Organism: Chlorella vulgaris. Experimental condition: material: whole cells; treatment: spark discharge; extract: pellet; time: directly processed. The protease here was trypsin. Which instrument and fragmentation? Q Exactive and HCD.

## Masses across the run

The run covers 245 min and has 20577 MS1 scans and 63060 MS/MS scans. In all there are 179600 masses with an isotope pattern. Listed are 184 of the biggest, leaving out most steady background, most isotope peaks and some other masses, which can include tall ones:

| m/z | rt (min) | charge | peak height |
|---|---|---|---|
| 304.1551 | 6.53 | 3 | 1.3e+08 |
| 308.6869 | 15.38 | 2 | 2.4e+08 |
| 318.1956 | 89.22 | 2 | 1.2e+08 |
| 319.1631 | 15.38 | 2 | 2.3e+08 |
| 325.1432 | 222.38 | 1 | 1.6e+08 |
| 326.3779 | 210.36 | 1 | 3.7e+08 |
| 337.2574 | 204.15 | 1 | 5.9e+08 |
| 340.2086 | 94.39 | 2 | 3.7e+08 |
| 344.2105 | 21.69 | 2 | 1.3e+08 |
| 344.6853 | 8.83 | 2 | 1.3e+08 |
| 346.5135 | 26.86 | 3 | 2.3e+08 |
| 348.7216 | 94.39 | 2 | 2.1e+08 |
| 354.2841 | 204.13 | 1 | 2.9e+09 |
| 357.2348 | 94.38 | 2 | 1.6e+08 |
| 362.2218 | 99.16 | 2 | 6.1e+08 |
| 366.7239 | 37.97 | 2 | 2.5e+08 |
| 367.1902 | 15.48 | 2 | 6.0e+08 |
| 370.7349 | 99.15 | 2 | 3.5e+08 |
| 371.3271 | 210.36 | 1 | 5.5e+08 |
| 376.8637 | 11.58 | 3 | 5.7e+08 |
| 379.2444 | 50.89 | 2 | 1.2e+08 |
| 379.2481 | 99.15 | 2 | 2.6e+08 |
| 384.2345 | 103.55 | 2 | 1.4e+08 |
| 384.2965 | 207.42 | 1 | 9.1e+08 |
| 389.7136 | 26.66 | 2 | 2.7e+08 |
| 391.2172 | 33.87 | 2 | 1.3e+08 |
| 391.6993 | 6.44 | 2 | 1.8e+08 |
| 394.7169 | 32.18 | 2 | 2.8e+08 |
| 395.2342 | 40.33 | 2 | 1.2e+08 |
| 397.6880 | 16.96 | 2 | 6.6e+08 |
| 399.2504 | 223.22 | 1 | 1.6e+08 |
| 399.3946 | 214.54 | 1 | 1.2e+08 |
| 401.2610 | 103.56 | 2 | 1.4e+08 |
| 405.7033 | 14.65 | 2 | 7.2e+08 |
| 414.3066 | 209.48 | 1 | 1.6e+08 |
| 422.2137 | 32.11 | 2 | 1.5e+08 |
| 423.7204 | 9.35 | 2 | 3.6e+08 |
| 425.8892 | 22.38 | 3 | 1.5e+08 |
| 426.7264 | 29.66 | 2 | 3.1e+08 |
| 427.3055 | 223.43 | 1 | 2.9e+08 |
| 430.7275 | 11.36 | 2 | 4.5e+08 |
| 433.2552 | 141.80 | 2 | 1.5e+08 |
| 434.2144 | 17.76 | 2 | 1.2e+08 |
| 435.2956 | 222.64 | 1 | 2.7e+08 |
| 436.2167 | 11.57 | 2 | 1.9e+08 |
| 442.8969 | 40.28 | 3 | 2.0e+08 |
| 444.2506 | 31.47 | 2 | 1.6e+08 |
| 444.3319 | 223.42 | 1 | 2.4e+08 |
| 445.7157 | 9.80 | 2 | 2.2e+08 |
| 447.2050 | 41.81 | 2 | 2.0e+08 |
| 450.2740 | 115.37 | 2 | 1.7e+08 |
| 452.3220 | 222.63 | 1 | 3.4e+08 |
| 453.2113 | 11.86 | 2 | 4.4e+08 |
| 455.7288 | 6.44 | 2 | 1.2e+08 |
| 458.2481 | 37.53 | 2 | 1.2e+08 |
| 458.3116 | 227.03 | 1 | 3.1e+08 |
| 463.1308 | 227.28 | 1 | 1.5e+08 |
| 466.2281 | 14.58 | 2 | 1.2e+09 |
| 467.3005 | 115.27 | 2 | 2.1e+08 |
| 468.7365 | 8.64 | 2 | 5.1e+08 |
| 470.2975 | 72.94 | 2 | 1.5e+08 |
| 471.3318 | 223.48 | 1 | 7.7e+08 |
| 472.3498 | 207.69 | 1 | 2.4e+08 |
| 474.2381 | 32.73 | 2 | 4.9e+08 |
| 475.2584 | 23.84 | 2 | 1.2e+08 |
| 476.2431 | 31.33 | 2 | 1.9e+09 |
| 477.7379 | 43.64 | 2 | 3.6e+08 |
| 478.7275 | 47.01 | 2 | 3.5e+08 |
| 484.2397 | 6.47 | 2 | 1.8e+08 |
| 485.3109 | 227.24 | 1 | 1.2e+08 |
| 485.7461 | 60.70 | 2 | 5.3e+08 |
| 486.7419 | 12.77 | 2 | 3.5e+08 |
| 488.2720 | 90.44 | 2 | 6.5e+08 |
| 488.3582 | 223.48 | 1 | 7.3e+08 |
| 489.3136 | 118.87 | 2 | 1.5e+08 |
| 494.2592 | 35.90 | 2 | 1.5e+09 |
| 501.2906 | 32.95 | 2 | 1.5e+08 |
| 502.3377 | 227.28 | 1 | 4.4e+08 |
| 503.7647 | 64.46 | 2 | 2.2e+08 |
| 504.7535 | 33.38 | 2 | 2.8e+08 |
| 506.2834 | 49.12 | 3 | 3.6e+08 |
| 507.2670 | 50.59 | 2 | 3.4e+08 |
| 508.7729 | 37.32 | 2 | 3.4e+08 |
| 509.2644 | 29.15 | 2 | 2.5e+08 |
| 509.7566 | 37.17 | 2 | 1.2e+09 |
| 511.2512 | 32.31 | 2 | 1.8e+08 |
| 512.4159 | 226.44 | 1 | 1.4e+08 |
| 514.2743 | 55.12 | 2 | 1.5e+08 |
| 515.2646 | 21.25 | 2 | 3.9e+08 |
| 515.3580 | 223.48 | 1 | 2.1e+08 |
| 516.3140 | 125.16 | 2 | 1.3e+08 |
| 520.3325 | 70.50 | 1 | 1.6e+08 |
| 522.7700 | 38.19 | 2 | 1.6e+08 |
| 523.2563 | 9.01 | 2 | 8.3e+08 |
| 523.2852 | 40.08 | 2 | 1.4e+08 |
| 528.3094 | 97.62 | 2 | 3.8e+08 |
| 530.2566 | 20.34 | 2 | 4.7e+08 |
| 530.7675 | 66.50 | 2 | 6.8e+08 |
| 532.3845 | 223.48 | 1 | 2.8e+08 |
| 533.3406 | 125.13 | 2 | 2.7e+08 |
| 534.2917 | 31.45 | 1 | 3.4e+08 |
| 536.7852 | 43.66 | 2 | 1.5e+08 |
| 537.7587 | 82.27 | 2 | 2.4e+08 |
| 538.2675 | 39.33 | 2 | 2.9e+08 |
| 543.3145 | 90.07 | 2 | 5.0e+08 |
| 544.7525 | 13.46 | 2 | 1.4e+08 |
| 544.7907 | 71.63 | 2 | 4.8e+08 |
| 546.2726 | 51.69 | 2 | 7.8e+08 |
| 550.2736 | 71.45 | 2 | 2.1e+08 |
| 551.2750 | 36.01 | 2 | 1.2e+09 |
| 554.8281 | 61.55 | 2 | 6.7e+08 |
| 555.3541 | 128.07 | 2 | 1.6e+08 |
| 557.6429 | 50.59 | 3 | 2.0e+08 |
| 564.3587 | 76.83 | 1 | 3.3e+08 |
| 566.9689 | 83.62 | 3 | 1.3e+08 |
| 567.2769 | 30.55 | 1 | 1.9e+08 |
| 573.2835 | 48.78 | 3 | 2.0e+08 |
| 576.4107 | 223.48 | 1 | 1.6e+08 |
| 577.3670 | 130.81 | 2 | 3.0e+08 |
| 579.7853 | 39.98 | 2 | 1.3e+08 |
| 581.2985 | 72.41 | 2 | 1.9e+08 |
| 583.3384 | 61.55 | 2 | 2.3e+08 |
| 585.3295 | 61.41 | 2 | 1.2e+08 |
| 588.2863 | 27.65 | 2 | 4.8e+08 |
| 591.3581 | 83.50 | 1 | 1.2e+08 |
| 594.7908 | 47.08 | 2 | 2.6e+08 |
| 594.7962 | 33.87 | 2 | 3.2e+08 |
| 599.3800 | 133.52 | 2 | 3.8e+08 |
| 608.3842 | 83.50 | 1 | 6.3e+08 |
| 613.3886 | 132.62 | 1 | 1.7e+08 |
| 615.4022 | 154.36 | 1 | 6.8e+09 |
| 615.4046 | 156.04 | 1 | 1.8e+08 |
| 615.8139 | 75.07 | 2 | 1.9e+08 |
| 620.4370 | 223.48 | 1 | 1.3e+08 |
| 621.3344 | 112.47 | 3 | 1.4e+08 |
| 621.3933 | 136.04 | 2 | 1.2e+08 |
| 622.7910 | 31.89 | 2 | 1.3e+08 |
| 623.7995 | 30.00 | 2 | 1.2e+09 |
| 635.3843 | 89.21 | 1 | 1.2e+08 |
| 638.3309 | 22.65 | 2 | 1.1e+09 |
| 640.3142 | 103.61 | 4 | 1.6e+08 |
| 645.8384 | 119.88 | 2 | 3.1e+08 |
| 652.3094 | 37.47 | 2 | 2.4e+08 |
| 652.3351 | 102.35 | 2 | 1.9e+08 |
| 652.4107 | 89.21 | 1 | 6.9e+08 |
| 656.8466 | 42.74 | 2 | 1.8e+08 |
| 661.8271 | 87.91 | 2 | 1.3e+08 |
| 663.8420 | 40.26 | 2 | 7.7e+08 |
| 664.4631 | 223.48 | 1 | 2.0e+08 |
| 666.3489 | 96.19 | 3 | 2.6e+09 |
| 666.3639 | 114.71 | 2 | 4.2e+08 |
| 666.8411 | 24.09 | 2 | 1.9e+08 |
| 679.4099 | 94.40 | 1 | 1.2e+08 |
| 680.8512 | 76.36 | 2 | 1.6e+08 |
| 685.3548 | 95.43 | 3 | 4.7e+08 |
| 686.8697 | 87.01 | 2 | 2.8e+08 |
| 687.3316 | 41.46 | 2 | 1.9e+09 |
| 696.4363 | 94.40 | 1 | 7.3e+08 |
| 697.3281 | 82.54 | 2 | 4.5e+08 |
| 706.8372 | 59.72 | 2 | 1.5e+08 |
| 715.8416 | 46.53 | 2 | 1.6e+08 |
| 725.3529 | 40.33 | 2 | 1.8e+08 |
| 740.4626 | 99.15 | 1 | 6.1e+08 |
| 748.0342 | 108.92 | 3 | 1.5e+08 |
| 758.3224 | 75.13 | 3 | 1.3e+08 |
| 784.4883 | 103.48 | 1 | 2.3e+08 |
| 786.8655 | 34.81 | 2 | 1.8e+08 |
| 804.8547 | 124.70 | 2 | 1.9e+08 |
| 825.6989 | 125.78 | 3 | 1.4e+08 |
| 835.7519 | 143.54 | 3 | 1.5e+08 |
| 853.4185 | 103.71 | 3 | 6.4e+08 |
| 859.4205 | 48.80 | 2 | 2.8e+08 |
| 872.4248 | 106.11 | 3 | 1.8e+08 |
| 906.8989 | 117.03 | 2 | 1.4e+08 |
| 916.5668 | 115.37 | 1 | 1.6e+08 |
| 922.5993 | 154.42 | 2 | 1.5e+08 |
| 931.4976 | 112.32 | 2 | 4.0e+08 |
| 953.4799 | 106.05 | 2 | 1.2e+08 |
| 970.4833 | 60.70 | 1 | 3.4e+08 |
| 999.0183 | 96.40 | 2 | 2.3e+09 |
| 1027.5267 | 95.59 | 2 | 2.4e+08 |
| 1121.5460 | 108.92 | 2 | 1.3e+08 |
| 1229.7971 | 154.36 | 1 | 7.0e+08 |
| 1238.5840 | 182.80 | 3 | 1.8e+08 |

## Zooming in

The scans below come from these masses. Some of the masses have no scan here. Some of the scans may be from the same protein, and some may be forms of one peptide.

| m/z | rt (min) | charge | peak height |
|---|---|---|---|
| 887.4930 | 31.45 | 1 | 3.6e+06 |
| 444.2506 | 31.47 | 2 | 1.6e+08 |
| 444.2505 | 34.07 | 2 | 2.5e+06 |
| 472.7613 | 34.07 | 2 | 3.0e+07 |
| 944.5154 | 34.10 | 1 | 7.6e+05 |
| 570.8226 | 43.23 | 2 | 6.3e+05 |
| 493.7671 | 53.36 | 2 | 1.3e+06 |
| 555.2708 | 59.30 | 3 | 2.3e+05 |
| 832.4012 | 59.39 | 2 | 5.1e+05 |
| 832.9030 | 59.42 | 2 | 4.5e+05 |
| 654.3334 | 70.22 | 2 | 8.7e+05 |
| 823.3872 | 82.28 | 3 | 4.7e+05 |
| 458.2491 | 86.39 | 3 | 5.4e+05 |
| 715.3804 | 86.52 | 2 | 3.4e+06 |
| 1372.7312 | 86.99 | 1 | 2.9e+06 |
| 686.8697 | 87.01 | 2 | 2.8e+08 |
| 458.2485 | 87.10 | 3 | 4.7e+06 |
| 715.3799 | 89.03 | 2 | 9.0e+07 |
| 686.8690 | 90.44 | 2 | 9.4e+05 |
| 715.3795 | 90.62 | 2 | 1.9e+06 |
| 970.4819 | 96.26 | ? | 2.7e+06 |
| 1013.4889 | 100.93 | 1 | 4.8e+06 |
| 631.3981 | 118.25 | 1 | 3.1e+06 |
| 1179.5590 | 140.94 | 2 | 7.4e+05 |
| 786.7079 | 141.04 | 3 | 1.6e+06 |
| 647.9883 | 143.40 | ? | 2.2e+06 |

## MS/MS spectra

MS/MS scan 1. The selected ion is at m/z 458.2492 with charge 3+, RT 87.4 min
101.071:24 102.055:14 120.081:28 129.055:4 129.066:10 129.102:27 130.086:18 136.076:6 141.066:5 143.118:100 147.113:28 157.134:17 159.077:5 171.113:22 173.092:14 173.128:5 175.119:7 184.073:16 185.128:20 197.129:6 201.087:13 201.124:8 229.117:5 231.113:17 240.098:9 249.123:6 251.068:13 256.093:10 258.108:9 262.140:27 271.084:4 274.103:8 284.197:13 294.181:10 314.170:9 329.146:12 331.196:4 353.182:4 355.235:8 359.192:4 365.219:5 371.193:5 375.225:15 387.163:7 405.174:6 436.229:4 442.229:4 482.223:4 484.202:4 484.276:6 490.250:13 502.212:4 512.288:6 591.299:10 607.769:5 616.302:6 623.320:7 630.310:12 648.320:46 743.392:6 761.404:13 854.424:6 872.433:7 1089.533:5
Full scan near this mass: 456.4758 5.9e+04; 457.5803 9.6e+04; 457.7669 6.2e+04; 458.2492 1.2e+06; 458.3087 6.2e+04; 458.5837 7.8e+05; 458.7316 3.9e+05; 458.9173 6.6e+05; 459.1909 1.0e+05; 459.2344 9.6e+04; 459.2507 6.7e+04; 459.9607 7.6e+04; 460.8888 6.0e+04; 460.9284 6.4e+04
Marked peaks: {"a2": 143.118, "y6": 648.320, "y1": 147.113, "y1-18": 129.102, "y2": 262.140, "imm Q": 101.071, "b2": 171.113, "int(IA)": 185.128, "y1-17": 130.086, "int(IA-28)": 157.134, "y3": 375.225, "int(AE-28)": 173.092, "imm E": 102.055, "y4": 490.250, "y7": 761.404, "int(AE)": 201.087, "b3": 284.197, "int(AEQ)": 329.146, "y6-18": 630.310, "int(GTD-18)": 256.093, "y5": 591.299, "int(EQ)": 258.108, "int(IAE)": 314.170, "int(EQ-18)": 240.098, "int(GTD)": 274.103, "b4": 355.235, "int(DL-28)": 201.124, "y8-17": 872.433, "y7-18": 743.392, "b5": 484.276, "int(GT-18)": 141.066, "int(GT)": 159.077, "int(EQL)": 371.193, "y10": 1089.533, "int(DL)": 229.117, "int(IAEQ)": 442.229, "y8-18(2+)": 436.229, "int(EQL-18)": 353.182}
Top candidate: GIIAEQLGTDLDK (very high, 99%)
Protein: Acyl carrier protein (D9Q98_006087, A0A9D4TX75)

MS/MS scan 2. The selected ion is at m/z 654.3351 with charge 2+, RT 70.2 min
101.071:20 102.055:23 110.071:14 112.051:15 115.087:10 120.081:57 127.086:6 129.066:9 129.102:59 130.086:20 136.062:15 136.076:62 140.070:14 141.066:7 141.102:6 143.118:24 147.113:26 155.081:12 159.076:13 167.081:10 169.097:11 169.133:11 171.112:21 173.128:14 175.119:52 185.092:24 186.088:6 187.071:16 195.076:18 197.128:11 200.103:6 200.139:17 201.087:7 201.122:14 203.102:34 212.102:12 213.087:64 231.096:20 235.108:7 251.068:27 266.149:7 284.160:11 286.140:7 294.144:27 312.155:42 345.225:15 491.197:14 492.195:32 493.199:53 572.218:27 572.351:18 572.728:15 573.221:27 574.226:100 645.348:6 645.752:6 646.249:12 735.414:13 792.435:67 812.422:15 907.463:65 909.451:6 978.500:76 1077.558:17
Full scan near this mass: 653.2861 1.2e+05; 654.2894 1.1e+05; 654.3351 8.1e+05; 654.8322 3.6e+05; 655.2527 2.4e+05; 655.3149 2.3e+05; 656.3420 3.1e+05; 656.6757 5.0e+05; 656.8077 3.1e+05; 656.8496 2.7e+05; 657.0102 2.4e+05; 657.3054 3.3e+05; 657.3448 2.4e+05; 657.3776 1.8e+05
Marked peaks: {"y9": 978.500, "y7": 792.435, "y8": 907.463, "b2-18": 213.087, "imm Y": 136.076, "y1": 175.119, "b3-18": 312.155, "a2": 203.102, "a1": 102.055, "b2": 231.096, "y5": 572.351, "y10": 1077.558, "y3": 345.225, "y6": 735.414, "int(VAD)": 286.140}
Top candidate: ETVADGYNLAVR (very high, 99%)
Protein: S1 motif domain-containing protein (D9Q98_007466, A0A9D4TLF7)

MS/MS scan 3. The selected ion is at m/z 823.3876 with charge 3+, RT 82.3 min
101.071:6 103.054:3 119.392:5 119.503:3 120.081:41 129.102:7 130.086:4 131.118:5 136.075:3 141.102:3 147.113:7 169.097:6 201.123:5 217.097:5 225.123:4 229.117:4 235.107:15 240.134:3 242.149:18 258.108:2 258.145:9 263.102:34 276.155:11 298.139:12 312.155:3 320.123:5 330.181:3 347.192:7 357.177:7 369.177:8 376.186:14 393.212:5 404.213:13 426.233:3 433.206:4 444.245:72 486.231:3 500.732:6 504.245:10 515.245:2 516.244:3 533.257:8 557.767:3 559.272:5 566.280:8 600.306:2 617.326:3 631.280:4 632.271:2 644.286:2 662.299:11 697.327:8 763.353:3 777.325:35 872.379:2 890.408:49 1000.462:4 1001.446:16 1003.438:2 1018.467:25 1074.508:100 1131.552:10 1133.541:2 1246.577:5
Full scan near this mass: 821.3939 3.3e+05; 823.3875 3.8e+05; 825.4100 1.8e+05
Marked peaks: {"y8": 890.408, "imm F": 120.081, "y7": 777.325, "int(FD)": 263.102, "y9": 1018.467, "int(IQ)": 242.149, "y9-17": 1001.446, "int(FD-28)": 235.107, "int(FDI)": 376.186, "y4": 404.213, "y6": 662.299, "y2": 276.155, "y10": 1131.552, "int(FDIQ)": 504.245, "y2-18": 258.145, "y5": 533.257, "y10(2+)": 566.280, "y12(2+)": 697.327, "y1-18": 129.102, "y1": 147.113, "y3": 347.192, "int(DIQ)": 357.177, "imm Q": 101.071, "y9-18(2+)": 500.732, "y11": 1246.577, "int(DI-28)": 201.123, "int(DI)": 229.117, "y9-18": 1000.462, "y1-17": 130.086, "b2-18": 225.123, "y10-17(2+)": 557.767, "int(EGA)": 258.108, "y6-18": 644.286, "y5-18": 515.245}
Top candidate: EIMMALEEKFDIQLDEEGAEK (very high, 99%)
Protein: Acyl carrier protein (D9Q98_006087, A0A9D4TX75)

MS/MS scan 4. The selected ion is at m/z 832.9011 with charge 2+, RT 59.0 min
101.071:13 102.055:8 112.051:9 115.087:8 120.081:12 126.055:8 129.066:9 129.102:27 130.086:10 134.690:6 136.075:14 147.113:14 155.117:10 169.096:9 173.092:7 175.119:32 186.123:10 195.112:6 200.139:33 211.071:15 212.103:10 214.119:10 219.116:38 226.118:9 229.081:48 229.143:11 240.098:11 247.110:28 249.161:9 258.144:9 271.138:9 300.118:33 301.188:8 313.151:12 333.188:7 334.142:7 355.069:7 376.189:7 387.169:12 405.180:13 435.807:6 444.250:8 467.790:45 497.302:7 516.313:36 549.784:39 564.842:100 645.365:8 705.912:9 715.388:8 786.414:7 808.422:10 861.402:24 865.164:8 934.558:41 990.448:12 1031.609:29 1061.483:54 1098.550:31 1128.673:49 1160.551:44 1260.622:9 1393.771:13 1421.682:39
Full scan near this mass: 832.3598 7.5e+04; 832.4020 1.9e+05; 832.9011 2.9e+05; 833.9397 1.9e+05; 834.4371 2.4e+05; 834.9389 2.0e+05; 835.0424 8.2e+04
Marked peaks: {"y10": 1061.483, "y11": 1160.551, "a2": 219.116, "y1": 175.119, "b2": 247.110, "y8": 861.402, "b4": 405.180, "y9": 990.448, "b4-18": 387.169, "int(VSA)": 258.144, "imm E": 102.055, "b3": 334.142, "y3": 376.189}
Top candidate: M[Oxidation]VSAVVAEGGELESNR isolated at M+1 (very high, 99%)
Protein: Importin subunit alpha (D9Q98_001320, A0A9D4TZN6)

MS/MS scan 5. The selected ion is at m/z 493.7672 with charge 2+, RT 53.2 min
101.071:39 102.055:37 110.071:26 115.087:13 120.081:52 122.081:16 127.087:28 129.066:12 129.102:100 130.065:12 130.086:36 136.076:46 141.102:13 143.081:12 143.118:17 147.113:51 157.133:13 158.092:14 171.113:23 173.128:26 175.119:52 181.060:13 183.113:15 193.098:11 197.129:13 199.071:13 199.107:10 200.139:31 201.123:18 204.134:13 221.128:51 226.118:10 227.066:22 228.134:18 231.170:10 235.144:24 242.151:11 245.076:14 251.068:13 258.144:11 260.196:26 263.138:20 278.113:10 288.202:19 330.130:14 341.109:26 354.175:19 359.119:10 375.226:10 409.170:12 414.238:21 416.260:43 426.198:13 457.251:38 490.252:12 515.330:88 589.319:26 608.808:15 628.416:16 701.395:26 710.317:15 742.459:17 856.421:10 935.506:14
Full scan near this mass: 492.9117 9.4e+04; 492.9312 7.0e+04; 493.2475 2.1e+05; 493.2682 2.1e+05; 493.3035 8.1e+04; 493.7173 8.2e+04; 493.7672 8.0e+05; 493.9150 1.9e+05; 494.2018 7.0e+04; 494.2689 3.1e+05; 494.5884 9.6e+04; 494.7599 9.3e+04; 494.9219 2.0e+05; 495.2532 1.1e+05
Marked peaks: {"y4": 515.330, "y1": 175.119, "y3": 416.260, "imm Q": 101.071, "a1": 102.055, "b3-18": 341.109, "b2-18": 227.066, "y2": 288.202, "y6": 742.459, "y5": 628.416, "b2": 245.076, "y1-17": 158.092, "b3": 359.119}
Top candidate: EDNIVQLR (very high, 99%)
Protein: Importin subunit alpha (D9Q98_001320, A0A9D4TZN6)

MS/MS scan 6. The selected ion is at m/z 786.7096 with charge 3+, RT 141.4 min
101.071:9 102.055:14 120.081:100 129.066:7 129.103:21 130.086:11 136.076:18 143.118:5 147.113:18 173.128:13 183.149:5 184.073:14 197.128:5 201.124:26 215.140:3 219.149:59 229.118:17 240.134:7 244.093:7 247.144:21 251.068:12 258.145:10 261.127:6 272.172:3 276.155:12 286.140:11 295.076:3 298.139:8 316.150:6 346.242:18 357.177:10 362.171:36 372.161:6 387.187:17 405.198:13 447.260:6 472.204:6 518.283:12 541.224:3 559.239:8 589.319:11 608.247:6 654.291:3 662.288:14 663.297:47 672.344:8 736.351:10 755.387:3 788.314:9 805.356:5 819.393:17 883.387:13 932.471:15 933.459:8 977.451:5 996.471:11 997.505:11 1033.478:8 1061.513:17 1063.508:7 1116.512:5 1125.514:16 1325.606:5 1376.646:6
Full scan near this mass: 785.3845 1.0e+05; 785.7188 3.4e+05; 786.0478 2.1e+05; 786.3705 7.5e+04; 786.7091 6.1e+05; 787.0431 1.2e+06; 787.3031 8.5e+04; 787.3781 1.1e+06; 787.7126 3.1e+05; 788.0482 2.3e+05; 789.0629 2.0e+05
Marked peaks: {"imm F": 120.081, "a2": 219.149, "b3": 362.171, "int(SL)": 201.124, "y1-18": 129.103, "b2": 247.144, "y1": 147.113, "int(DL)": 229.118, "y7-64": 819.393, "y9-64": 1061.513, "y3-18": 387.187, "y9": 1125.514, "y8-64": 932.471, "imm E": 102.055, "int(SL-28)": 173.128, "y7": 883.387, "y3": 405.198, "y4": 518.283, "y2": 276.155, "y5": 589.319, "int(DLG)": 286.140, "y8": 996.471, "y1-17": 130.086, "y2-18": 258.145, "int(DLGA)": 357.177, "y6": 736.351, "int(GA-28)": 101.071, "b10": 1033.478, "int(DSL-18)": 298.139, "int(GAD)": 244.093, "int(GA)": 129.066, "int(IM[Oxidation])": 261.127, "int(DSL)": 316.150, "b11-18": 1116.512, "int(M[Oxidation]M[Oxidation])": 295.076}
Top candidate: FVDLGADSLDTVEIM[Oxidation]M[Oxidation]ALEEK (very high, 99%)
Protein: Acyl carrier protein (D9Q98_006087, A0A9D4TX75)

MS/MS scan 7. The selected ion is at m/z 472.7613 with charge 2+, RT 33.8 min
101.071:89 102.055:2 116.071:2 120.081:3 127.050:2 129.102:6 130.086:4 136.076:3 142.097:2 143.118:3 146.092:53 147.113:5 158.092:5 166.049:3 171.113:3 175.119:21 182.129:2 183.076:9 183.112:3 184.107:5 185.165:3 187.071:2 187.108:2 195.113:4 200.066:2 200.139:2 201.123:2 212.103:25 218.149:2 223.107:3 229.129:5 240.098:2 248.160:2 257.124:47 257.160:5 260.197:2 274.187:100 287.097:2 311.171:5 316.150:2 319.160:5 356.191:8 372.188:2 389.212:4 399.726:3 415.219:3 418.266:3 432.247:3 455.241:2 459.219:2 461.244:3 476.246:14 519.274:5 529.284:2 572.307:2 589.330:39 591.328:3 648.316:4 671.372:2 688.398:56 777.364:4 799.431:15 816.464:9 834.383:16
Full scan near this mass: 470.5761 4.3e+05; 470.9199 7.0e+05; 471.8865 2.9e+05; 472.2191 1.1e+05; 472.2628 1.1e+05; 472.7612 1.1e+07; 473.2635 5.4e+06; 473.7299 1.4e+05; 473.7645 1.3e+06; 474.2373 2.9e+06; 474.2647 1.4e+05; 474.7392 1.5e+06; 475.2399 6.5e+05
Marked peaks: {"y2": 274.187, "a1": 101.071, "y6": 688.398, "b2": 257.124, "y5": 589.330, "y1": 175.119, "y7-17": 799.431, "y4": 476.246, "y7": 816.464, "b3": 356.191, "a2": 229.129, "y2-17": 257.160, "y1-17": 158.092, "y3": 389.212, "int(VLSD)": 415.219, "y7-18(2+)": 399.726, "int(LS-18)": 183.112, "y6-17": 671.372, "y4-17": 459.219, "y5-17": 572.307, "y3-17": 372.188, "int(LSD)": 316.150, "int(LS)": 201.123, "b2-17": 240.098}
Top candidate: [Carbamidomethyl]-AQVLSDVR (high, 90%)
Protein: Acyl carrier protein (D9Q98_006087, A0A9D4TX75)

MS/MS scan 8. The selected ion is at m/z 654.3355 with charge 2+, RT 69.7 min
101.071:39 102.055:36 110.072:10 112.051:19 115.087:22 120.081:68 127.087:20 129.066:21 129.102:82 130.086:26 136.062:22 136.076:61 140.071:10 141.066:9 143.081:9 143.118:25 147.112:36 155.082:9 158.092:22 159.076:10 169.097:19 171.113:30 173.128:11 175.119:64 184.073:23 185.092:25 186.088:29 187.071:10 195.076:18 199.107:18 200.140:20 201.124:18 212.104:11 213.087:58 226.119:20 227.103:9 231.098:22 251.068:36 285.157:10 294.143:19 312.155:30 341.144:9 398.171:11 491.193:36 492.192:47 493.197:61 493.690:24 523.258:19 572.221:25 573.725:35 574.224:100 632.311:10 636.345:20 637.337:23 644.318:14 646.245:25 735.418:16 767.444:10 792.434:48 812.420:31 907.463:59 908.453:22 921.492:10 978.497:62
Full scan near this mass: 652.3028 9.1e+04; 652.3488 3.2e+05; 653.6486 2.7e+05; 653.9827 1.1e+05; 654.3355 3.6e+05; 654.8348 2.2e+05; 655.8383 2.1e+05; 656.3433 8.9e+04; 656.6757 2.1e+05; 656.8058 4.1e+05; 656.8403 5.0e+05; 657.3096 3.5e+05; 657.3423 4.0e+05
The same precursor as scan 2. Recurring here: that scan's b2, y1, y6, y7, y8 and y9.
Marked peaks: {"y1": 175.119, "y9": 978.497, "imm Y": 136.076, "y8": 907.463, "b2-18": 213.087, "y7": 792.434, "a1": 102.055, "b3-18": 312.155, "b2": 231.098, "y1-17": 158.092, "y6": 735.418}
Top candidate: ETVADGYNLAVR (very high, 99%)
Protein: S1 motif domain-containing protein (D9Q98_007466, A0A9D4TLF7)

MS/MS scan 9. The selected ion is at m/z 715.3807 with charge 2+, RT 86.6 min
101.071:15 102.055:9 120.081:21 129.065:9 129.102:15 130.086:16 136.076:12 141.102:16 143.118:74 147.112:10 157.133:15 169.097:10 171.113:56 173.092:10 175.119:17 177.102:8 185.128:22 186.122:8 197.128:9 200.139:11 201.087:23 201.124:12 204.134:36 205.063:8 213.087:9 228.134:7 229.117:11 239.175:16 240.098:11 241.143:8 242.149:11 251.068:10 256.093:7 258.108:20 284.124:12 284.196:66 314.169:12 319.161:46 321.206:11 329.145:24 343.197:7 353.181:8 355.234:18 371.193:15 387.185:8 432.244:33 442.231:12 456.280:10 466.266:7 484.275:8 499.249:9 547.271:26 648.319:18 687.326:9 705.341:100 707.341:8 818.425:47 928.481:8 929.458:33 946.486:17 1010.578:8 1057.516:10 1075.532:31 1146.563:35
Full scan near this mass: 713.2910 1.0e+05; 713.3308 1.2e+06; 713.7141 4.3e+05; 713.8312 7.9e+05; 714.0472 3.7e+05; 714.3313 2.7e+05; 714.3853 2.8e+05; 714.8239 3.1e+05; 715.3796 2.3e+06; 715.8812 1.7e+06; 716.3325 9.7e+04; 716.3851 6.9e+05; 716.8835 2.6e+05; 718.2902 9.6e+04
Relative to scan 1, this peptide measures about 57.02 Da heavier. The peaks in common include scan 1's b2, b3, b4, b5 and y1. Shifted by that mass: scan 1's y2 to 319.161, y3 to 432.244, y4 to 547.271, y5 to 648.319, y6 to 705.341.
Marked peaks: {"y6": 705.341, "a2": 143.118, "b3": 284.196, "b2": 171.113, "y7": 818.425, "y2": 319.161, "y10": 1146.563, "y8-17": 929.458, "y3": 432.244, "y9": 1075.532, "y4": 547.271, "int(AEQ)": 329.145, "int(AE)": 201.087, "int(IA)": 185.128, "int(EQ)": 258.108, "y5": 648.319, "b4": 355.234, "y8": 946.486, "y1-17": 130.086, "int(EQL)": 371.193, "y1-18": 129.102, "int(IA-28)": 157.133, "imm Q": 101.071, "int(IAE)": 314.169, "int(DL-28)": 201.124, "int(IAEQ)": 442.231, "int(EQ-18)": 240.098, "int(DL)": 229.117, "int(QL)": 242.149, "y1": 147.112, "a5": 456.280, "int(AE-28)": 173.092, "y9-18": 1057.516, "y6-18": 687.326, "imm E": 102.055, "b5": 484.275, "y8-18": 928.481, "int(LGTD)": 387.185, "int(EQL-18)": 353.181, "b5-18": 466.266}
Top candidate: GIIAEQLGTDLD[Carbamidomethyl]K (moderate, 75%)
Protein: Acyl carrier protein (D9Q98_006087, A0A9D4TX75), if the peptide is right

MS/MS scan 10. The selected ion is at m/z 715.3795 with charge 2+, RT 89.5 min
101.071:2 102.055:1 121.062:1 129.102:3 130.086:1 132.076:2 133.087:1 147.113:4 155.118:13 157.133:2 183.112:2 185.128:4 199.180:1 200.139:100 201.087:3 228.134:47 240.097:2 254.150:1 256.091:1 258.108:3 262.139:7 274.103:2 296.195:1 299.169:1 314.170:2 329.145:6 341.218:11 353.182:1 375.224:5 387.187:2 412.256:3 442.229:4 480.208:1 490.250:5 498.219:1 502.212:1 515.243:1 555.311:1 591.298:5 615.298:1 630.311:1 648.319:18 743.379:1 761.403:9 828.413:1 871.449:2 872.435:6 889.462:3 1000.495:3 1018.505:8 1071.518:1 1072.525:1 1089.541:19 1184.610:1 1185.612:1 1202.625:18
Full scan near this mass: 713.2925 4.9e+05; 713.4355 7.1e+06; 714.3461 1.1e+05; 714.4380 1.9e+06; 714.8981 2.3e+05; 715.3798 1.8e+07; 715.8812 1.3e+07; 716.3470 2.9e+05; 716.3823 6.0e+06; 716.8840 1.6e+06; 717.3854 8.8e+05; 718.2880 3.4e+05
Against scan 1, this peptide measures about 57.02 Da heavier. The peaks in common include scan 1's y1, y2, y3, y4, y5, y6, y7 and y10. Shifted by that mass: that scan's b2 to 228.134, b3 to 341.218, b4 to 412.256.
Marked peaks: {"a2": 200.139, "b2": 228.134, "y10": 1089.541, "y11": 1202.625, "y6": 648.319, "b3": 341.218, "y7": 761.403, "y9": 1018.505, "y2": 262.139, "y8-17": 872.435, "int(AEQ)": 329.145, "y4": 490.250, "y5": 591.298, "y3": 375.224, "int(IA)": 185.128, "int(IAEQ)": 442.229, "y1": 147.113, "y8": 889.462, "int(AE)": 201.087, "b4": 412.256, "y9-18": 1000.495, "y1-18": 129.102, "int(EQ)": 258.108, "int(LGTD)": 387.187, "int(IA-28)": 157.133, "imm Q": 101.071, "int(IAE)": 314.170, "int(GTD)": 274.103, "int(EQ-18)": 240.097, "y8-18": 871.449, "y1-17": 130.086, "y11-18+i": 1185.612, "y11-18": 1184.610, "int(GTD-18)": 256.091, "y6-18": 630.311, "int(QLG)": 299.169, "imm E": 102.055}
Top candidate: [Carbamidomethyl]-GIIAEQLGTDLDK (moderate, 70%)
Protein: Acyl carrier protein (D9Q98_006087, A0A9D4TX75), if the peptide is right

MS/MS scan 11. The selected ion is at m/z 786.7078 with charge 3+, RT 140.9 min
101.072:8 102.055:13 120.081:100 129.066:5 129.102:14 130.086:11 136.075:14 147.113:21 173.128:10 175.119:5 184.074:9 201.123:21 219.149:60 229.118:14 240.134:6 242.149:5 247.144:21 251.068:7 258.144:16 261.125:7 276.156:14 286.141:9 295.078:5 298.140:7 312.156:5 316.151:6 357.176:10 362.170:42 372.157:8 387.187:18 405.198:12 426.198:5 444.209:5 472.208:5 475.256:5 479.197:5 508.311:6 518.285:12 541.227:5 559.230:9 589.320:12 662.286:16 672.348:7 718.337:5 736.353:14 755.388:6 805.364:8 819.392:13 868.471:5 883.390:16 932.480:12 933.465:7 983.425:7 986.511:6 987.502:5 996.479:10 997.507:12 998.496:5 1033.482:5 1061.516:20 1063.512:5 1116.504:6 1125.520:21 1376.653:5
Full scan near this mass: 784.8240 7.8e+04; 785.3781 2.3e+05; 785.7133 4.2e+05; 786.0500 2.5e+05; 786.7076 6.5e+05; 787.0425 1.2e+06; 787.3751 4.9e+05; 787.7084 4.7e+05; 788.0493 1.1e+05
The same precursor as scan 6. Shared peaks include scan 6's y2, y3, y4, y5, y6, y7, y8 and y9.
Marked peaks: {"imm F": 120.081, "a2": 219.149, "b3": 362.170, "b2": 247.144, "y1": 147.113, "y9": 1125.520, "int(SL)": 201.123, "y9-64": 1061.516, "y3-18": 387.187, "y7": 883.390, "y2-18": 258.144, "int(DL)": 229.118, "y1-18": 129.102, "y2": 276.156, "y6": 736.353, "y7-64": 819.392, "imm E": 102.055, "y5": 589.320, "y8-64": 932.480, "y3": 405.198, "y4": 518.285, "y1-17": 130.086, "int(SL-28)": 173.128, "y8": 996.479, "int(DLGA)": 357.176, "int(DLG)": 286.141, "b8": 805.364, "int(GA-28)": 101.072, "int(DSL-18)": 298.140, "int(IM[Oxidation])": 261.125, "int(DSL)": 316.151, "b7": 718.337, "int(IM[Oxidation]M[Oxidation]A)": 479.197, "b10": 1033.482, "int(LGA)": 242.149, "int(M[Oxidation]M[Oxidation])": 295.078, "b4": 475.256, "int(GA)": 129.066}
Top candidate: FVDLGADSLDTVEIM[Oxidation]M[Oxidation]ALEEK (very high, 99%)
Protein: Acyl carrier protein (D9Q98_006087, A0A9D4TX75)

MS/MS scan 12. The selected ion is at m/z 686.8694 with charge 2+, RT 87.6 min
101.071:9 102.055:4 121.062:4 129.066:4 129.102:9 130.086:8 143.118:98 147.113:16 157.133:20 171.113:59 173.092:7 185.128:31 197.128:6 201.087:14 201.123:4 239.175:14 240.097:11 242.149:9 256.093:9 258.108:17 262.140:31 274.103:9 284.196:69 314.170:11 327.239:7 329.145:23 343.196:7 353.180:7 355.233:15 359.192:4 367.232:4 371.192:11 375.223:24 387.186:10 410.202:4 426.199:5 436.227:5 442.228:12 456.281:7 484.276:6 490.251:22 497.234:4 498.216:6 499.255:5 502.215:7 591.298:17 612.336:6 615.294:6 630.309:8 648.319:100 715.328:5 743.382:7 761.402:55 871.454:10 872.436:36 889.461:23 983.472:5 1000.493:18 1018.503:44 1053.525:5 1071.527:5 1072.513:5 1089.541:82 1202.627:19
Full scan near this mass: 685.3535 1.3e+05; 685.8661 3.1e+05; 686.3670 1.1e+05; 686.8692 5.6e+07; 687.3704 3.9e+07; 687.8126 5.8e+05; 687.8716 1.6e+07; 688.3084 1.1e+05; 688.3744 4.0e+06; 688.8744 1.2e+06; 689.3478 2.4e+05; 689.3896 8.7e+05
Same neutral mass as scan 1, in a different charge state and at about the same time. Recurring here: scan 1's y1, y2, y3, y4, y5, y6, y7 and y10.
Marked peaks: {"y6": 648.319, "a2": 143.118, "y10": 1089.541, "b3": 284.196, "b2": 171.113, "y7": 761.402, "y9": 1018.503, "y8-17": 872.436, "int(IA)": 185.128, "y2": 262.140, "y3": 375.223, "int(AEQ)": 329.145, "y8": 889.461, "y4": 490.251, "int(IA-28)": 157.133, "y11": 1202.627, "y9-18": 1000.493, "y5": 591.298, "int(EQ)": 258.108, "y1": 147.113, "b4": 355.233, "int(AE)": 201.087, "int(IAEQ)": 442.228, "int(EQL)": 371.192, "int(IAE)": 314.170, "int(EQ-18)": 240.097, "int(LGTD)": 387.186, "y8-18": 871.454, "int(GTD)": 274.103, "int(QL)": 242.149, "imm Q": 101.071, "y1-18": 129.102, "int(GTD-18)": 256.093, "y6-18": 630.309, "y1-17": 130.086, "a5": 456.281, "int(EQL-18)": 353.180, "int(AE-28)": 173.092, "a4": 327.239, "b6": 612.336, "b5": 484.276, "y10-17": 1072.513, "y8-18(2+)": 436.227, "y10-18": 1071.527, "imm E": 102.055}
Top candidate: GIIAEQLGTDLDK (very high, 99%)
Protein: Acyl carrier protein (D9Q98_006087, A0A9D4TX75)

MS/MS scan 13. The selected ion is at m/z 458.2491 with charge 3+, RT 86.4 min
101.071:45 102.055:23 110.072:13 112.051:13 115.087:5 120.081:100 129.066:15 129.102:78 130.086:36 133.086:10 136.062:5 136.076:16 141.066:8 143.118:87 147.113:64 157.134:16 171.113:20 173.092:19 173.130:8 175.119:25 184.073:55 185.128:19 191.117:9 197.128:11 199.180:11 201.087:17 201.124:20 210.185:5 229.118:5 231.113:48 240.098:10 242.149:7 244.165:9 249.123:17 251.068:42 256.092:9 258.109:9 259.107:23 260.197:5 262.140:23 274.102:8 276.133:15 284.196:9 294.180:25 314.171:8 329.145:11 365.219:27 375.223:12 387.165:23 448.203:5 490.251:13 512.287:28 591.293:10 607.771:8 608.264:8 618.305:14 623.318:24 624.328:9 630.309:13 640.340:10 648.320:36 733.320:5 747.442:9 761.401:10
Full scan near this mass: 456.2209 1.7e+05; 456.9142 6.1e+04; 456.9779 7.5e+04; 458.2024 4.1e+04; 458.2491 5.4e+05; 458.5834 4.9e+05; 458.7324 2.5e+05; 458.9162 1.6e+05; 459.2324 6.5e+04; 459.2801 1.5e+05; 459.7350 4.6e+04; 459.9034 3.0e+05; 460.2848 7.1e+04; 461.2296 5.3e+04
The same precursor as scan 1. The peaks in common include scan 1's b3, y1, y2, y3, y4, y5, y6 and y7.
Marked peaks: {"a2": 143.118, "y1-18": 129.102, "y1": 147.113, "imm Q": 101.071, "y1-17": 130.086, "y6": 648.320, "imm E": 102.055, "y2": 262.140, "b2": 171.113, "y6-18": 630.309, "y4": 490.251, "y3": 375.223, "int(AEQ)": 329.145, "y5": 591.293, "y7": 761.401, "int(GTD-18)": 256.092, "b3": 284.196, "int(GTD)": 274.102, "int(IAE)": 314.171}
Top candidate: GIIAEQLGTDLDK (very high, 99%)
Protein: Acyl carrier protein (D9Q98_006087, A0A9D4TX75)

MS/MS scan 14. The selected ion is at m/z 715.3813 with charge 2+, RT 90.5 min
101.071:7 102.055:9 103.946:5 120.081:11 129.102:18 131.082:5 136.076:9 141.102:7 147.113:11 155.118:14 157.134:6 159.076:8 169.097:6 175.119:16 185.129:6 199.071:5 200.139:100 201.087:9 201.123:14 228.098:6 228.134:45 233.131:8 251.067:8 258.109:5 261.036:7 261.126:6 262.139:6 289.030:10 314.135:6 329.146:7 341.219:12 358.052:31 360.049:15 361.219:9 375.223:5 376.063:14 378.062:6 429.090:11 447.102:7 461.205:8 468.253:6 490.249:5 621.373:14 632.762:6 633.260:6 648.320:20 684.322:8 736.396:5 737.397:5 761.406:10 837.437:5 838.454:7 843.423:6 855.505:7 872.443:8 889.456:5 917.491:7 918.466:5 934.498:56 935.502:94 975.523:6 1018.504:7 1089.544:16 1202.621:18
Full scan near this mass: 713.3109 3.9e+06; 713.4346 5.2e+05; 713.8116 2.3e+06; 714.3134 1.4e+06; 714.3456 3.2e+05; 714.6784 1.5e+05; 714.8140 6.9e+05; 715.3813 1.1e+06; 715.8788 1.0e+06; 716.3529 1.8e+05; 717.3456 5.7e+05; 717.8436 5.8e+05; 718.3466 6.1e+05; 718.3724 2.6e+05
Relative to scan 1, the neutral mass is about 57.02 Da heavier. The peaks in common include that scan's y1, y2, y3, y4, y6, y7 and y10. Shifted by that mass: that scan's b2 to 228.134, b3 to 341.219.
Marked peaks: {"a2": 200.139, "b2": 228.134, "y6": 648.320, "y1-18": 129.102, "y11": 1202.621, "y10": 1089.544, "b3": 341.219, "y1": 147.113, "y7": 761.406, "imm E": 102.055, "y8-17": 872.443, "imm Q": 101.071, "int(AEQ)": 329.146, "y9": 1018.504, "y2": 262.139, "y8": 889.456, "y4": 490.249, "y3": 375.223}
Top candidate: [Carbamidomethyl]-GIIAEQLGTDLDK (moderate, 65%)
Protein: Acyl carrier protein (D9Q98_006087, A0A9D4TX75), if the peptide is right

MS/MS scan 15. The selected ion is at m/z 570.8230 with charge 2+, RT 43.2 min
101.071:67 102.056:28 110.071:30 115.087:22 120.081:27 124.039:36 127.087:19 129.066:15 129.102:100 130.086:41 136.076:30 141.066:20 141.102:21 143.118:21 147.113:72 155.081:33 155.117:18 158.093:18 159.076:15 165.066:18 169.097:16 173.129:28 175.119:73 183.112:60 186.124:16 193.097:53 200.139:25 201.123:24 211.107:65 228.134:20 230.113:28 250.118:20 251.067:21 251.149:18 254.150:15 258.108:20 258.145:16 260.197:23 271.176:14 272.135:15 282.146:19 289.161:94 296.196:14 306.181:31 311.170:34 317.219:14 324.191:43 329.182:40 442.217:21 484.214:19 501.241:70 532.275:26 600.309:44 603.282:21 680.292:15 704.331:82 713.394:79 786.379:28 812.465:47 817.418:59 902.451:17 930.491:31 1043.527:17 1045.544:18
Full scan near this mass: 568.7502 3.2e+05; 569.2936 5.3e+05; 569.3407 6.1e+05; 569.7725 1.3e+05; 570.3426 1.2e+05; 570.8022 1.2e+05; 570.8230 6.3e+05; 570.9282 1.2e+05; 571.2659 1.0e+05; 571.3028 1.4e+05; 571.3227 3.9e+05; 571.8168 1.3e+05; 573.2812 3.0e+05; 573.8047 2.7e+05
Marked peaks: {"y2": 289.161, "y6": 713.394, "y1": 175.119, "y4": 501.241, "imm Q": 101.071, "b2-18": 183.112, "y7": 812.465, "y5": 600.309, "b3": 329.182, "b3-18": 311.170, "a2": 173.129, "b2": 201.123, "y4-17": 484.214, "y1-17": 158.093, "y2-17": 272.135}
Top candidate: VTQVIVPDNR (very high, 99%)
Protein: S1 motif domain-containing protein (D9Q98_007466, A0A9D4TLF7)

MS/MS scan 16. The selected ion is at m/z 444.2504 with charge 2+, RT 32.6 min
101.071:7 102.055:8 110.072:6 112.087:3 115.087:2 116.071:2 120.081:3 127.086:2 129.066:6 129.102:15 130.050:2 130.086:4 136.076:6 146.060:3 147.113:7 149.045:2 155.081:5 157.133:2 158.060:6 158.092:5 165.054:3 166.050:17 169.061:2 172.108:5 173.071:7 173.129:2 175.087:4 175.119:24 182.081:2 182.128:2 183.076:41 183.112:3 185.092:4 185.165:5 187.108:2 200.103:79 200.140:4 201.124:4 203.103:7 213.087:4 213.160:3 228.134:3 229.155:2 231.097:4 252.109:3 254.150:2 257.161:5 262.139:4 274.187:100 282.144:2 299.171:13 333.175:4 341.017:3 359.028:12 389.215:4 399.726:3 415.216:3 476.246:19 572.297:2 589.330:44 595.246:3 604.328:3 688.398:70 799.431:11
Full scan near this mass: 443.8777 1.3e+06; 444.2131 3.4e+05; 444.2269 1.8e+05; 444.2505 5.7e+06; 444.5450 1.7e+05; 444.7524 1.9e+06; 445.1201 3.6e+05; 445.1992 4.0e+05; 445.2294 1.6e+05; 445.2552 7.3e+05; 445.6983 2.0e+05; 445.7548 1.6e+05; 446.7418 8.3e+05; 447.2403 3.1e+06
Compared with scan 7, the neutral mass is about 57.02 Da lighter. Recurring here: that scan's y1, y2, y3, y4, y5 and y6. Shifted by that mass: scan 7's b2 to 200.103, b3 to 299.171.
Marked peaks: {"y2": 274.187, "b2": 200.103, "y6": 688.398, "y5": 589.330, "b2-17": 183.076, "y1": 175.119, "y4": 476.246, "b3": 299.171, "y7-17": 799.431, "imm Q": 101.071, "y1-17": 158.092, "y2-17": 257.161, "int(VL-28)": 185.165, "a2": 172.108, "y3": 389.215, "int(LS)": 201.124, "int(QV-28)": 200.140, "int(VL)": 213.160, "y7-18(2+)": 399.726, "int(LS-18)": 183.112, "int(QV)": 228.134, "int(VLSD)": 415.216, "imm R-17": 112.087, "int(LS-28)": 173.129, "y5-17": 572.297, "b3-17": 282.144}
Top candidate: AQVLSDVR (very high, 99%)
Protein: Acyl carrier protein (D9Q98_006087, A0A9D4TX75)

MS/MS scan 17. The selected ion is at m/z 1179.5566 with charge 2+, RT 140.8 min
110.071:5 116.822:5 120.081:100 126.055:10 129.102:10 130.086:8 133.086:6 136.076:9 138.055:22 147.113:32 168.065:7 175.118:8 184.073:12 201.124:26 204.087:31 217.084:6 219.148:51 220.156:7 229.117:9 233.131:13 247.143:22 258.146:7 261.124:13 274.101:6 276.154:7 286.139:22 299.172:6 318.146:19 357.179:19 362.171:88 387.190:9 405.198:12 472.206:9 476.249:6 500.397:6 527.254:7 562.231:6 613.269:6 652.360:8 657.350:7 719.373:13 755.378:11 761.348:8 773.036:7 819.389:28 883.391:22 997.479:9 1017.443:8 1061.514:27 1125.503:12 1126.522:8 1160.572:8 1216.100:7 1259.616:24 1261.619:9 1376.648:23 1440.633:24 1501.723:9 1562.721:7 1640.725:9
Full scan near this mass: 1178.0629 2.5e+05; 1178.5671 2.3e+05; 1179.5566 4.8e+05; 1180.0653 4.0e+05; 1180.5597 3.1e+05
The same neutral mass as scan 11, in a different charge state and at about the same time. Shared peaks include scan 11's b2, b3, y1, y2, y3, y7 and y9.
Marked peaks: {"imm F": 120.081, "b3": 362.171, "a2": 219.148, "y1": 147.113, "y7-64": 819.389, "y9-64": 1061.514, "int(SL)": 201.124, "y7": 883.391, "int(DLG)": 286.139, "b2": 247.143, "int(DLGA)": 357.179, "int(IM[Oxidation])": 261.124, "int(IM[Oxidation]-28)": 233.131, "y3": 405.198, "y9": 1125.503, "y1-18": 129.102, "y3-18": 387.190, "int(DL)": 229.117, "y1-17": 130.086, "y2-18": 258.146, "y2": 276.154, "int(ADS)": 274.101, "int(DT)": 217.084}
Top candidate: FVDLGADSLDTVEIM[Oxidation]M[Oxidation]ALEEK (high, 90%)
Protein: Acyl carrier protein (D9Q98_006087, A0A9D4TX75)

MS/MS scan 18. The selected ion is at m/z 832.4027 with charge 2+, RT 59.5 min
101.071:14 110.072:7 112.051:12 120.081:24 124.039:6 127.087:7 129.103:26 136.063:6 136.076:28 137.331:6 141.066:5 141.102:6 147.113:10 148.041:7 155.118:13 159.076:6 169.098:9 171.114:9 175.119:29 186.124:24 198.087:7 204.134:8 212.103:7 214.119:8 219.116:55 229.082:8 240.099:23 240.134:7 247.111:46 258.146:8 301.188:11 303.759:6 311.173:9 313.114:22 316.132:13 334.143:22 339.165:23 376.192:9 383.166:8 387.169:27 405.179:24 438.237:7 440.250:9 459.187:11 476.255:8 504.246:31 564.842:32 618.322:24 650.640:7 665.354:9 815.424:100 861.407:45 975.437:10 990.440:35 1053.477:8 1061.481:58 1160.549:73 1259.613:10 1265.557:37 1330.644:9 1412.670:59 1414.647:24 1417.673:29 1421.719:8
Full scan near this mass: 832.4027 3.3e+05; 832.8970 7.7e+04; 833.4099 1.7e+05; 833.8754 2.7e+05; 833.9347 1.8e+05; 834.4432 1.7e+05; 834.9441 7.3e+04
Marked peaks: {"y11": 1160.549, "y10": 1061.481, "a2": 219.116, "b2": 247.111, "y8": 861.407, "y9": 990.440, "b5": 504.246, "y1": 175.119, "y14": 1417.673, "b4-18": 387.169, "b4": 405.179, "y5": 618.322, "b3": 334.143, "b3-18": 316.132, "y12": 1259.613, "y13": 1330.644, "int(AV)": 171.114, "y3": 376.192, "b5-64": 440.250, "a5": 476.255, "int(VSA)": 258.146, "int(VSA-18)": 240.134, "int(SA)": 159.076, "int(SA-18)": 141.066}
Top candidate: M[Oxidation]VSAVVAEGGELESNR (very high, 99%)
Protein: Importin subunit alpha (D9Q98_001320, A0A9D4TZN6)

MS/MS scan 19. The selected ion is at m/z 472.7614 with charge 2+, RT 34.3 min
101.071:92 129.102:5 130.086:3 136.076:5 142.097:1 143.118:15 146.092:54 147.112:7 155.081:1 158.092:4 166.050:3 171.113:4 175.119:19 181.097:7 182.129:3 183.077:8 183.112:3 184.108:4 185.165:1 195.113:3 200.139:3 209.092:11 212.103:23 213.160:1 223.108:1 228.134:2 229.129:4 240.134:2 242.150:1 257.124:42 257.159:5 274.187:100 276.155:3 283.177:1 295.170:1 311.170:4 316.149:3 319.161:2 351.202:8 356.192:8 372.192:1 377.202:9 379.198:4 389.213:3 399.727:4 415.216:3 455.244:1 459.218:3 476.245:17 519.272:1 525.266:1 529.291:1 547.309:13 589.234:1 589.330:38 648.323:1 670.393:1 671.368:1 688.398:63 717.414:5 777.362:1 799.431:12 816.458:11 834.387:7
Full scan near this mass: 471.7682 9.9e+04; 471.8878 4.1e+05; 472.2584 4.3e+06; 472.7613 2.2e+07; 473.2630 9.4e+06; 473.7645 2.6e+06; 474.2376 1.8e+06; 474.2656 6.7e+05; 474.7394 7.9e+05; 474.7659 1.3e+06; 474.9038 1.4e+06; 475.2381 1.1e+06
Same precursor as scan 7. The peaks in common include that scan's b3, y1, y2, y3, y4, y5, y6 and y7.
Marked peaks: {"y2": 274.187, "a1": 101.071, "y6": 688.398, "b2": 257.124, "y5": 589.330, "y1": 175.119, "y4": 476.245, "y7-17": 799.431, "y7": 816.458, "b3": 356.192, "y2-17": 257.159, "y7-18(2+)": 399.727, "a2": 229.129, "y1-17": 158.092, "int(QV-28)": 200.139, "y4-17": 459.218, "y3": 389.213, "int(VLSD)": 415.216, "int(LSD)": 316.149, "int(QV)": 228.134, "int(VL)": 213.160, "int(VL-28)": 185.165, "y6-18": 670.393, "y6-17": 671.368, "y5(2+)": 295.170}
Top candidate: [Carbamidomethyl]-AQVLSDVR (high, 90%)
Protein: Acyl carrier protein (D9Q98_006087, A0A9D4TX75)

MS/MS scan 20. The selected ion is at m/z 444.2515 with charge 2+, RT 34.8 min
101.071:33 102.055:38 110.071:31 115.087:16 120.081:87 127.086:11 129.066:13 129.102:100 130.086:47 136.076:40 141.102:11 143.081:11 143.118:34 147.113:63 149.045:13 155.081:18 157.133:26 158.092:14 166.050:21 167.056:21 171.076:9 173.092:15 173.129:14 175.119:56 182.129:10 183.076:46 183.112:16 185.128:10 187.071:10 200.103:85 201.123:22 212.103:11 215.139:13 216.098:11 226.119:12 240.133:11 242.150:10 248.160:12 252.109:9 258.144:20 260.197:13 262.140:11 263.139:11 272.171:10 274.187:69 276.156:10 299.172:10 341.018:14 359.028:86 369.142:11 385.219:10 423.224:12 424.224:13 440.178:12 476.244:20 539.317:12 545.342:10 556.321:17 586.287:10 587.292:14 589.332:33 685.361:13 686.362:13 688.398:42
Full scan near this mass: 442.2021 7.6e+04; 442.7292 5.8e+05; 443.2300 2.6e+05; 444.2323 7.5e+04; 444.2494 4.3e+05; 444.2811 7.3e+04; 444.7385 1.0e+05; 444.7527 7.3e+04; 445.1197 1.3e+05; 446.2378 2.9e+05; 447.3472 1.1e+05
Same precursor as scan 16, but 2 min later. Recurring here: scan 16's b2, b3, y1, y2, y4, y5 and y6.
Marked peaks: {"b2": 200.103, "y2": 274.187, "y1": 175.119, "b2-17": 183.076, "y6": 688.398, "imm Q": 101.071, "y5": 589.332, "y4": 476.244, "y1-17": 158.092, "b3": 299.172}
Top candidate: AQVLSDVR (high, 95%)
Protein: Acyl carrier protein (D9Q98_006087, A0A9D4TX75)

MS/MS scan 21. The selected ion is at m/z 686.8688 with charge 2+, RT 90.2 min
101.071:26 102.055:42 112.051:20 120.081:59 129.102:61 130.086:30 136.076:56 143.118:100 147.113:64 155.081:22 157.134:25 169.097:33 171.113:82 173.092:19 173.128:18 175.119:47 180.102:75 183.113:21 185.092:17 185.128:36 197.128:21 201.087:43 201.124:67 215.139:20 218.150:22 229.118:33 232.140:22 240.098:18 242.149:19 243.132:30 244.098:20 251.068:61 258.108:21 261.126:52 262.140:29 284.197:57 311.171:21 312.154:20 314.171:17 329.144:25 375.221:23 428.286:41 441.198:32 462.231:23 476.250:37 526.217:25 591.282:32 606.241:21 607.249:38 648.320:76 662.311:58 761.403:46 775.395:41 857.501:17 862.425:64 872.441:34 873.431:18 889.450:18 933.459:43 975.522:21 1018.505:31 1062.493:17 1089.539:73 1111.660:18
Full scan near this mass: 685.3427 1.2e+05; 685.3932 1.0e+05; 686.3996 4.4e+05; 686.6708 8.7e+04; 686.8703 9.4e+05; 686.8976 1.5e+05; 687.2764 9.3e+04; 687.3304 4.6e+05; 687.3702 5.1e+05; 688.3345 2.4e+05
The same precursor as scan 12, but 3 min later. The peaks in common include scan 12's b3, y1, y2, y3, y6, y7, y9 and y10.
Marked peaks: {"a2": 143.118, "b2": 171.113, "y6": 648.320, "y10": 1089.539, "y1": 147.113, "y1-18": 129.102, "b3": 284.197, "y7": 761.403, "imm E": 102.055, "y8-17": 872.441, "y9": 1018.505, "y1-17": 130.086, "y2": 262.140, "imm Q": 101.071, "int(AEQ)": 329.144, "y3": 375.221, "int(IAE)": 314.171}
Top candidate: GIIAEQLGTDLDK (very high, 99%)
Protein: Acyl carrier protein (D9Q98_006087, A0A9D4TX75)

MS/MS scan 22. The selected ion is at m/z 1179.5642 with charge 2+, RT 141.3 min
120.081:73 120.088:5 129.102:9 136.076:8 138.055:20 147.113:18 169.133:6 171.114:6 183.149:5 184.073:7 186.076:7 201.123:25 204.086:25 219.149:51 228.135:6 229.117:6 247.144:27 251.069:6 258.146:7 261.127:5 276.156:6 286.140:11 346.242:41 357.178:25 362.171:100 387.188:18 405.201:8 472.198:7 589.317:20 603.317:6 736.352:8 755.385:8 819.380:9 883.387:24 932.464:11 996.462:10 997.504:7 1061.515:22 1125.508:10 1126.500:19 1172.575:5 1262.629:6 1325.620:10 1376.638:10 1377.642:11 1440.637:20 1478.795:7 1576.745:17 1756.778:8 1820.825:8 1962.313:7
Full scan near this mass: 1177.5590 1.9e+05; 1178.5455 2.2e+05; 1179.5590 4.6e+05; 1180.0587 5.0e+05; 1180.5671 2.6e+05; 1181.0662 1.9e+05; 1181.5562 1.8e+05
The same neutral mass as scan 6, at another charge and at about the same time. Recurring here: scan 6's y1, y2, y3, y5, y6, y7, y8 and y9.
Marked peaks: {"b3": 362.171, "imm F": 120.081, "a2": 219.149, "b2": 247.144, "int(DLGA)": 357.178, "int(SL)": 201.123, "y7": 883.387, "y9-64": 1061.515, "y5": 589.317, "y12": 1440.637, "y1": 147.113, "y3-18": 387.188, "int(DLG)": 286.140, "y8": 996.462, "y9": 1125.508, "y11": 1325.620, "y1-18": 129.102, "y6": 736.352, "y3": 405.201, "y2-18": 258.146, "y2": 276.156, "int(LG)": 171.114, "b6": 603.317, "int(DL)": 229.117, "int(IM[Oxidation])": 261.127}
Top candidate: FVDLGADSLDTVEIM[Oxidation]M[Oxidation]ALEEK (high, 90%)
Protein: Acyl carrier protein (D9Q98_006087, A0A9D4TX75)

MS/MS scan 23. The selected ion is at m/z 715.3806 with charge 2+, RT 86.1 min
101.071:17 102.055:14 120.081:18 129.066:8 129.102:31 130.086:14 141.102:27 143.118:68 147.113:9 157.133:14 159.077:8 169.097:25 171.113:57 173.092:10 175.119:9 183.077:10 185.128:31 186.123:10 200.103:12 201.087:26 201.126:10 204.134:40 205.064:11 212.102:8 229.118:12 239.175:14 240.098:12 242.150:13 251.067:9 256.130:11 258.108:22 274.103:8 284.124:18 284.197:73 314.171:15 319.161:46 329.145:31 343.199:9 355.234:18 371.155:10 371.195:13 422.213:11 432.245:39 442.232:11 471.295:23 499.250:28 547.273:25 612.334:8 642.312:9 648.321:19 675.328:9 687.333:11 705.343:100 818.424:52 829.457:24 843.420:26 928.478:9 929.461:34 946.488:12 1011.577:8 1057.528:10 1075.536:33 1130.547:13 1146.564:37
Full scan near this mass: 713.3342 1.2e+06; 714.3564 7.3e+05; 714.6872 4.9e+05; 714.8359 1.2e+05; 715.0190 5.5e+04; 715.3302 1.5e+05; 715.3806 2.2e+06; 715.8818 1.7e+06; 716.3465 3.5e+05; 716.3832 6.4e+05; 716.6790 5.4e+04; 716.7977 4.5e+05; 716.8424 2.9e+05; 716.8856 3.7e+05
Compared with scan 1, the neutral mass is about 57.02 Da heavier. Recurring here: scan 1's b2, b3, b4 and y1. Shifted by that mass: scan 1's y2 to 319.161, y3 to 432.245, y4 to 547.273, y5 to 648.321, y6 to 705.343.
Marked peaks: {"y6": 705.343, "b3": 284.197, "a2": 143.118, "b2": 171.113, "y7": 818.424, "y2": 319.161, "y3": 432.245, "y10": 1146.564, "y8-17": 929.461, "y9": 1075.536, "int(AEQ)": 329.145, "int(IA)": 185.128, "y1-18": 129.102, "int(AE)": 201.087, "y4": 547.273, "int(EQ)": 258.108, "y5": 648.321, "b4": 355.234, "imm Q": 101.071, "int(IAE)": 314.171, "y1-17": 130.086, "imm E": 102.055, "int(IA-28)": 157.133, "int(EQL)": 371.195, "int(QL)": 242.150, "int(DL)": 229.118, "y8": 946.488, "int(EQ-18)": 240.098, "int(IAEQ)": 442.232, "y6-18": 687.333, "int(AE-18)": 183.077, "int(AE-28)": 173.092, "y8-18": 928.478, "y1": 147.113, "int(GTD)": 274.103, "b6": 612.334, "int(GT)": 159.077}
Top candidate: GIIAEQLGTDLD[Carbamidomethyl]K (moderate, 75%)
Protein: Acyl carrier protein (D9Q98_006087, A0A9D4TX75), if the peptide is right

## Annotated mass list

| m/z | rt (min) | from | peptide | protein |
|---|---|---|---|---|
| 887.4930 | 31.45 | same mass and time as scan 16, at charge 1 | AQVLSDVR | Acyl carrier protein (A0A9D4TX75) |
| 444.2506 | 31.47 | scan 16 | AQVLSDVR | Acyl carrier protein (A0A9D4TX75) |
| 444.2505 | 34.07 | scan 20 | AQVLSDVR | Acyl carrier protein (A0A9D4TX75) |
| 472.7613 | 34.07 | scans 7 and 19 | [Carbamidomethyl]-AQVLSDVR | Acyl carrier protein (A0A9D4TX75) |
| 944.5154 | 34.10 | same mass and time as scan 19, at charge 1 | [Carbamidomethyl]-AQVLSDVR | Acyl carrier protein (A0A9D4TX75) |
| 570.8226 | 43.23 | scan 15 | VTQVIVPDNR | S1 motif domain-containing protein (A0A9D4TLF7) |
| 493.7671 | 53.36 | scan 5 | EDNIVQLR | Importin subunit alpha (A0A9D4TZN6) |
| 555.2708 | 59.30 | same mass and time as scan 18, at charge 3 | M[Oxidation]VSAVVAEGGELESNR | Importin subunit alpha (A0A9D4TZN6) |
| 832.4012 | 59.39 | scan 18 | M[Oxidation]VSAVVAEGGELESNR | Importin subunit alpha (A0A9D4TZN6) |
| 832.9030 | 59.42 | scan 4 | M[Oxidation]VSAVVAEGGELESNR isolated at M+1 | Importin subunit alpha (A0A9D4TZN6) |
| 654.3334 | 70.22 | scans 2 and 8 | ETVADGYNLAVR | S1 motif domain-containing protein (A0A9D4TLF7) |
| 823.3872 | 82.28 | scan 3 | EIMMALEEKFDIQLDEEGAEK | Acyl carrier protein (A0A9D4TX75) |
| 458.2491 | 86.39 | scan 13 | GIIAEQLGTDLDK | Acyl carrier protein (A0A9D4TX75) |
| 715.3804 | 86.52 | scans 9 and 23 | GIIAEQLGTDLD[Carbamidomethyl]K (uncertain) | Acyl carrier protein (A0A9D4TX75), if the peptide is right |
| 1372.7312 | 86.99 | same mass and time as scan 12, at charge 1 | GIIAEQLGTDLDK | Acyl carrier protein (A0A9D4TX75) |
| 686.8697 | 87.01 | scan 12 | GIIAEQLGTDLDK | Acyl carrier protein (A0A9D4TX75) |
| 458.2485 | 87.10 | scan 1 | GIIAEQLGTDLDK | Acyl carrier protein (A0A9D4TX75) |
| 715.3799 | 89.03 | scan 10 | [Carbamidomethyl]-GIIAEQLGTDLDK (uncertain) | Acyl carrier protein (A0A9D4TX75), if the peptide is right |
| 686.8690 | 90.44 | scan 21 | GIIAEQLGTDLDK | Acyl carrier protein (A0A9D4TX75) |
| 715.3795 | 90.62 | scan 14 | [Carbamidomethyl]-GIIAEQLGTDLDK (uncertain) | Acyl carrier protein (A0A9D4TX75), if the peptide is right |
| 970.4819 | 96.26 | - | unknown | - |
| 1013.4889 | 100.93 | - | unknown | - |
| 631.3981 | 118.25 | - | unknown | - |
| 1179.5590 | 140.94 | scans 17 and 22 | FVDLGADSLDTVEIM[Oxidation]M[Oxidation]ALEEK | Acyl carrier protein (A0A9D4TX75) |
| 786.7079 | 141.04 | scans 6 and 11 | FVDLGADSLDTVEIM[Oxidation]M[Oxidation]ALEEK | Acyl carrier protein (A0A9D4TX75) |
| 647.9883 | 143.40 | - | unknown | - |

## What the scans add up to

- Scans 1, 3, 6, 7, 11, 12, 13, 16, 17, 19, 20, 21 and 22: 4 peptides of Acyl carrier protein (D9Q98_006087, A0A9D4TX75). These scans cover residues 39-59 and 66-98 of its 114 residues. Scans 9, 10, 14 and 23 may belong here too.
- Scans 2, 8 and 15: 2 peptides of S1 motif domain-containing protein (D9Q98_007466, A0A9D4TLF7). These scans cover residues 158-167 and 340-351 of its 382 residues.
- Scans 4, 5 and 18: 2 peptides of Importin subunit alpha (D9Q98_001320, A0A9D4TZN6). These scans cover residues 27-34 and 47-62 of its 538 residues.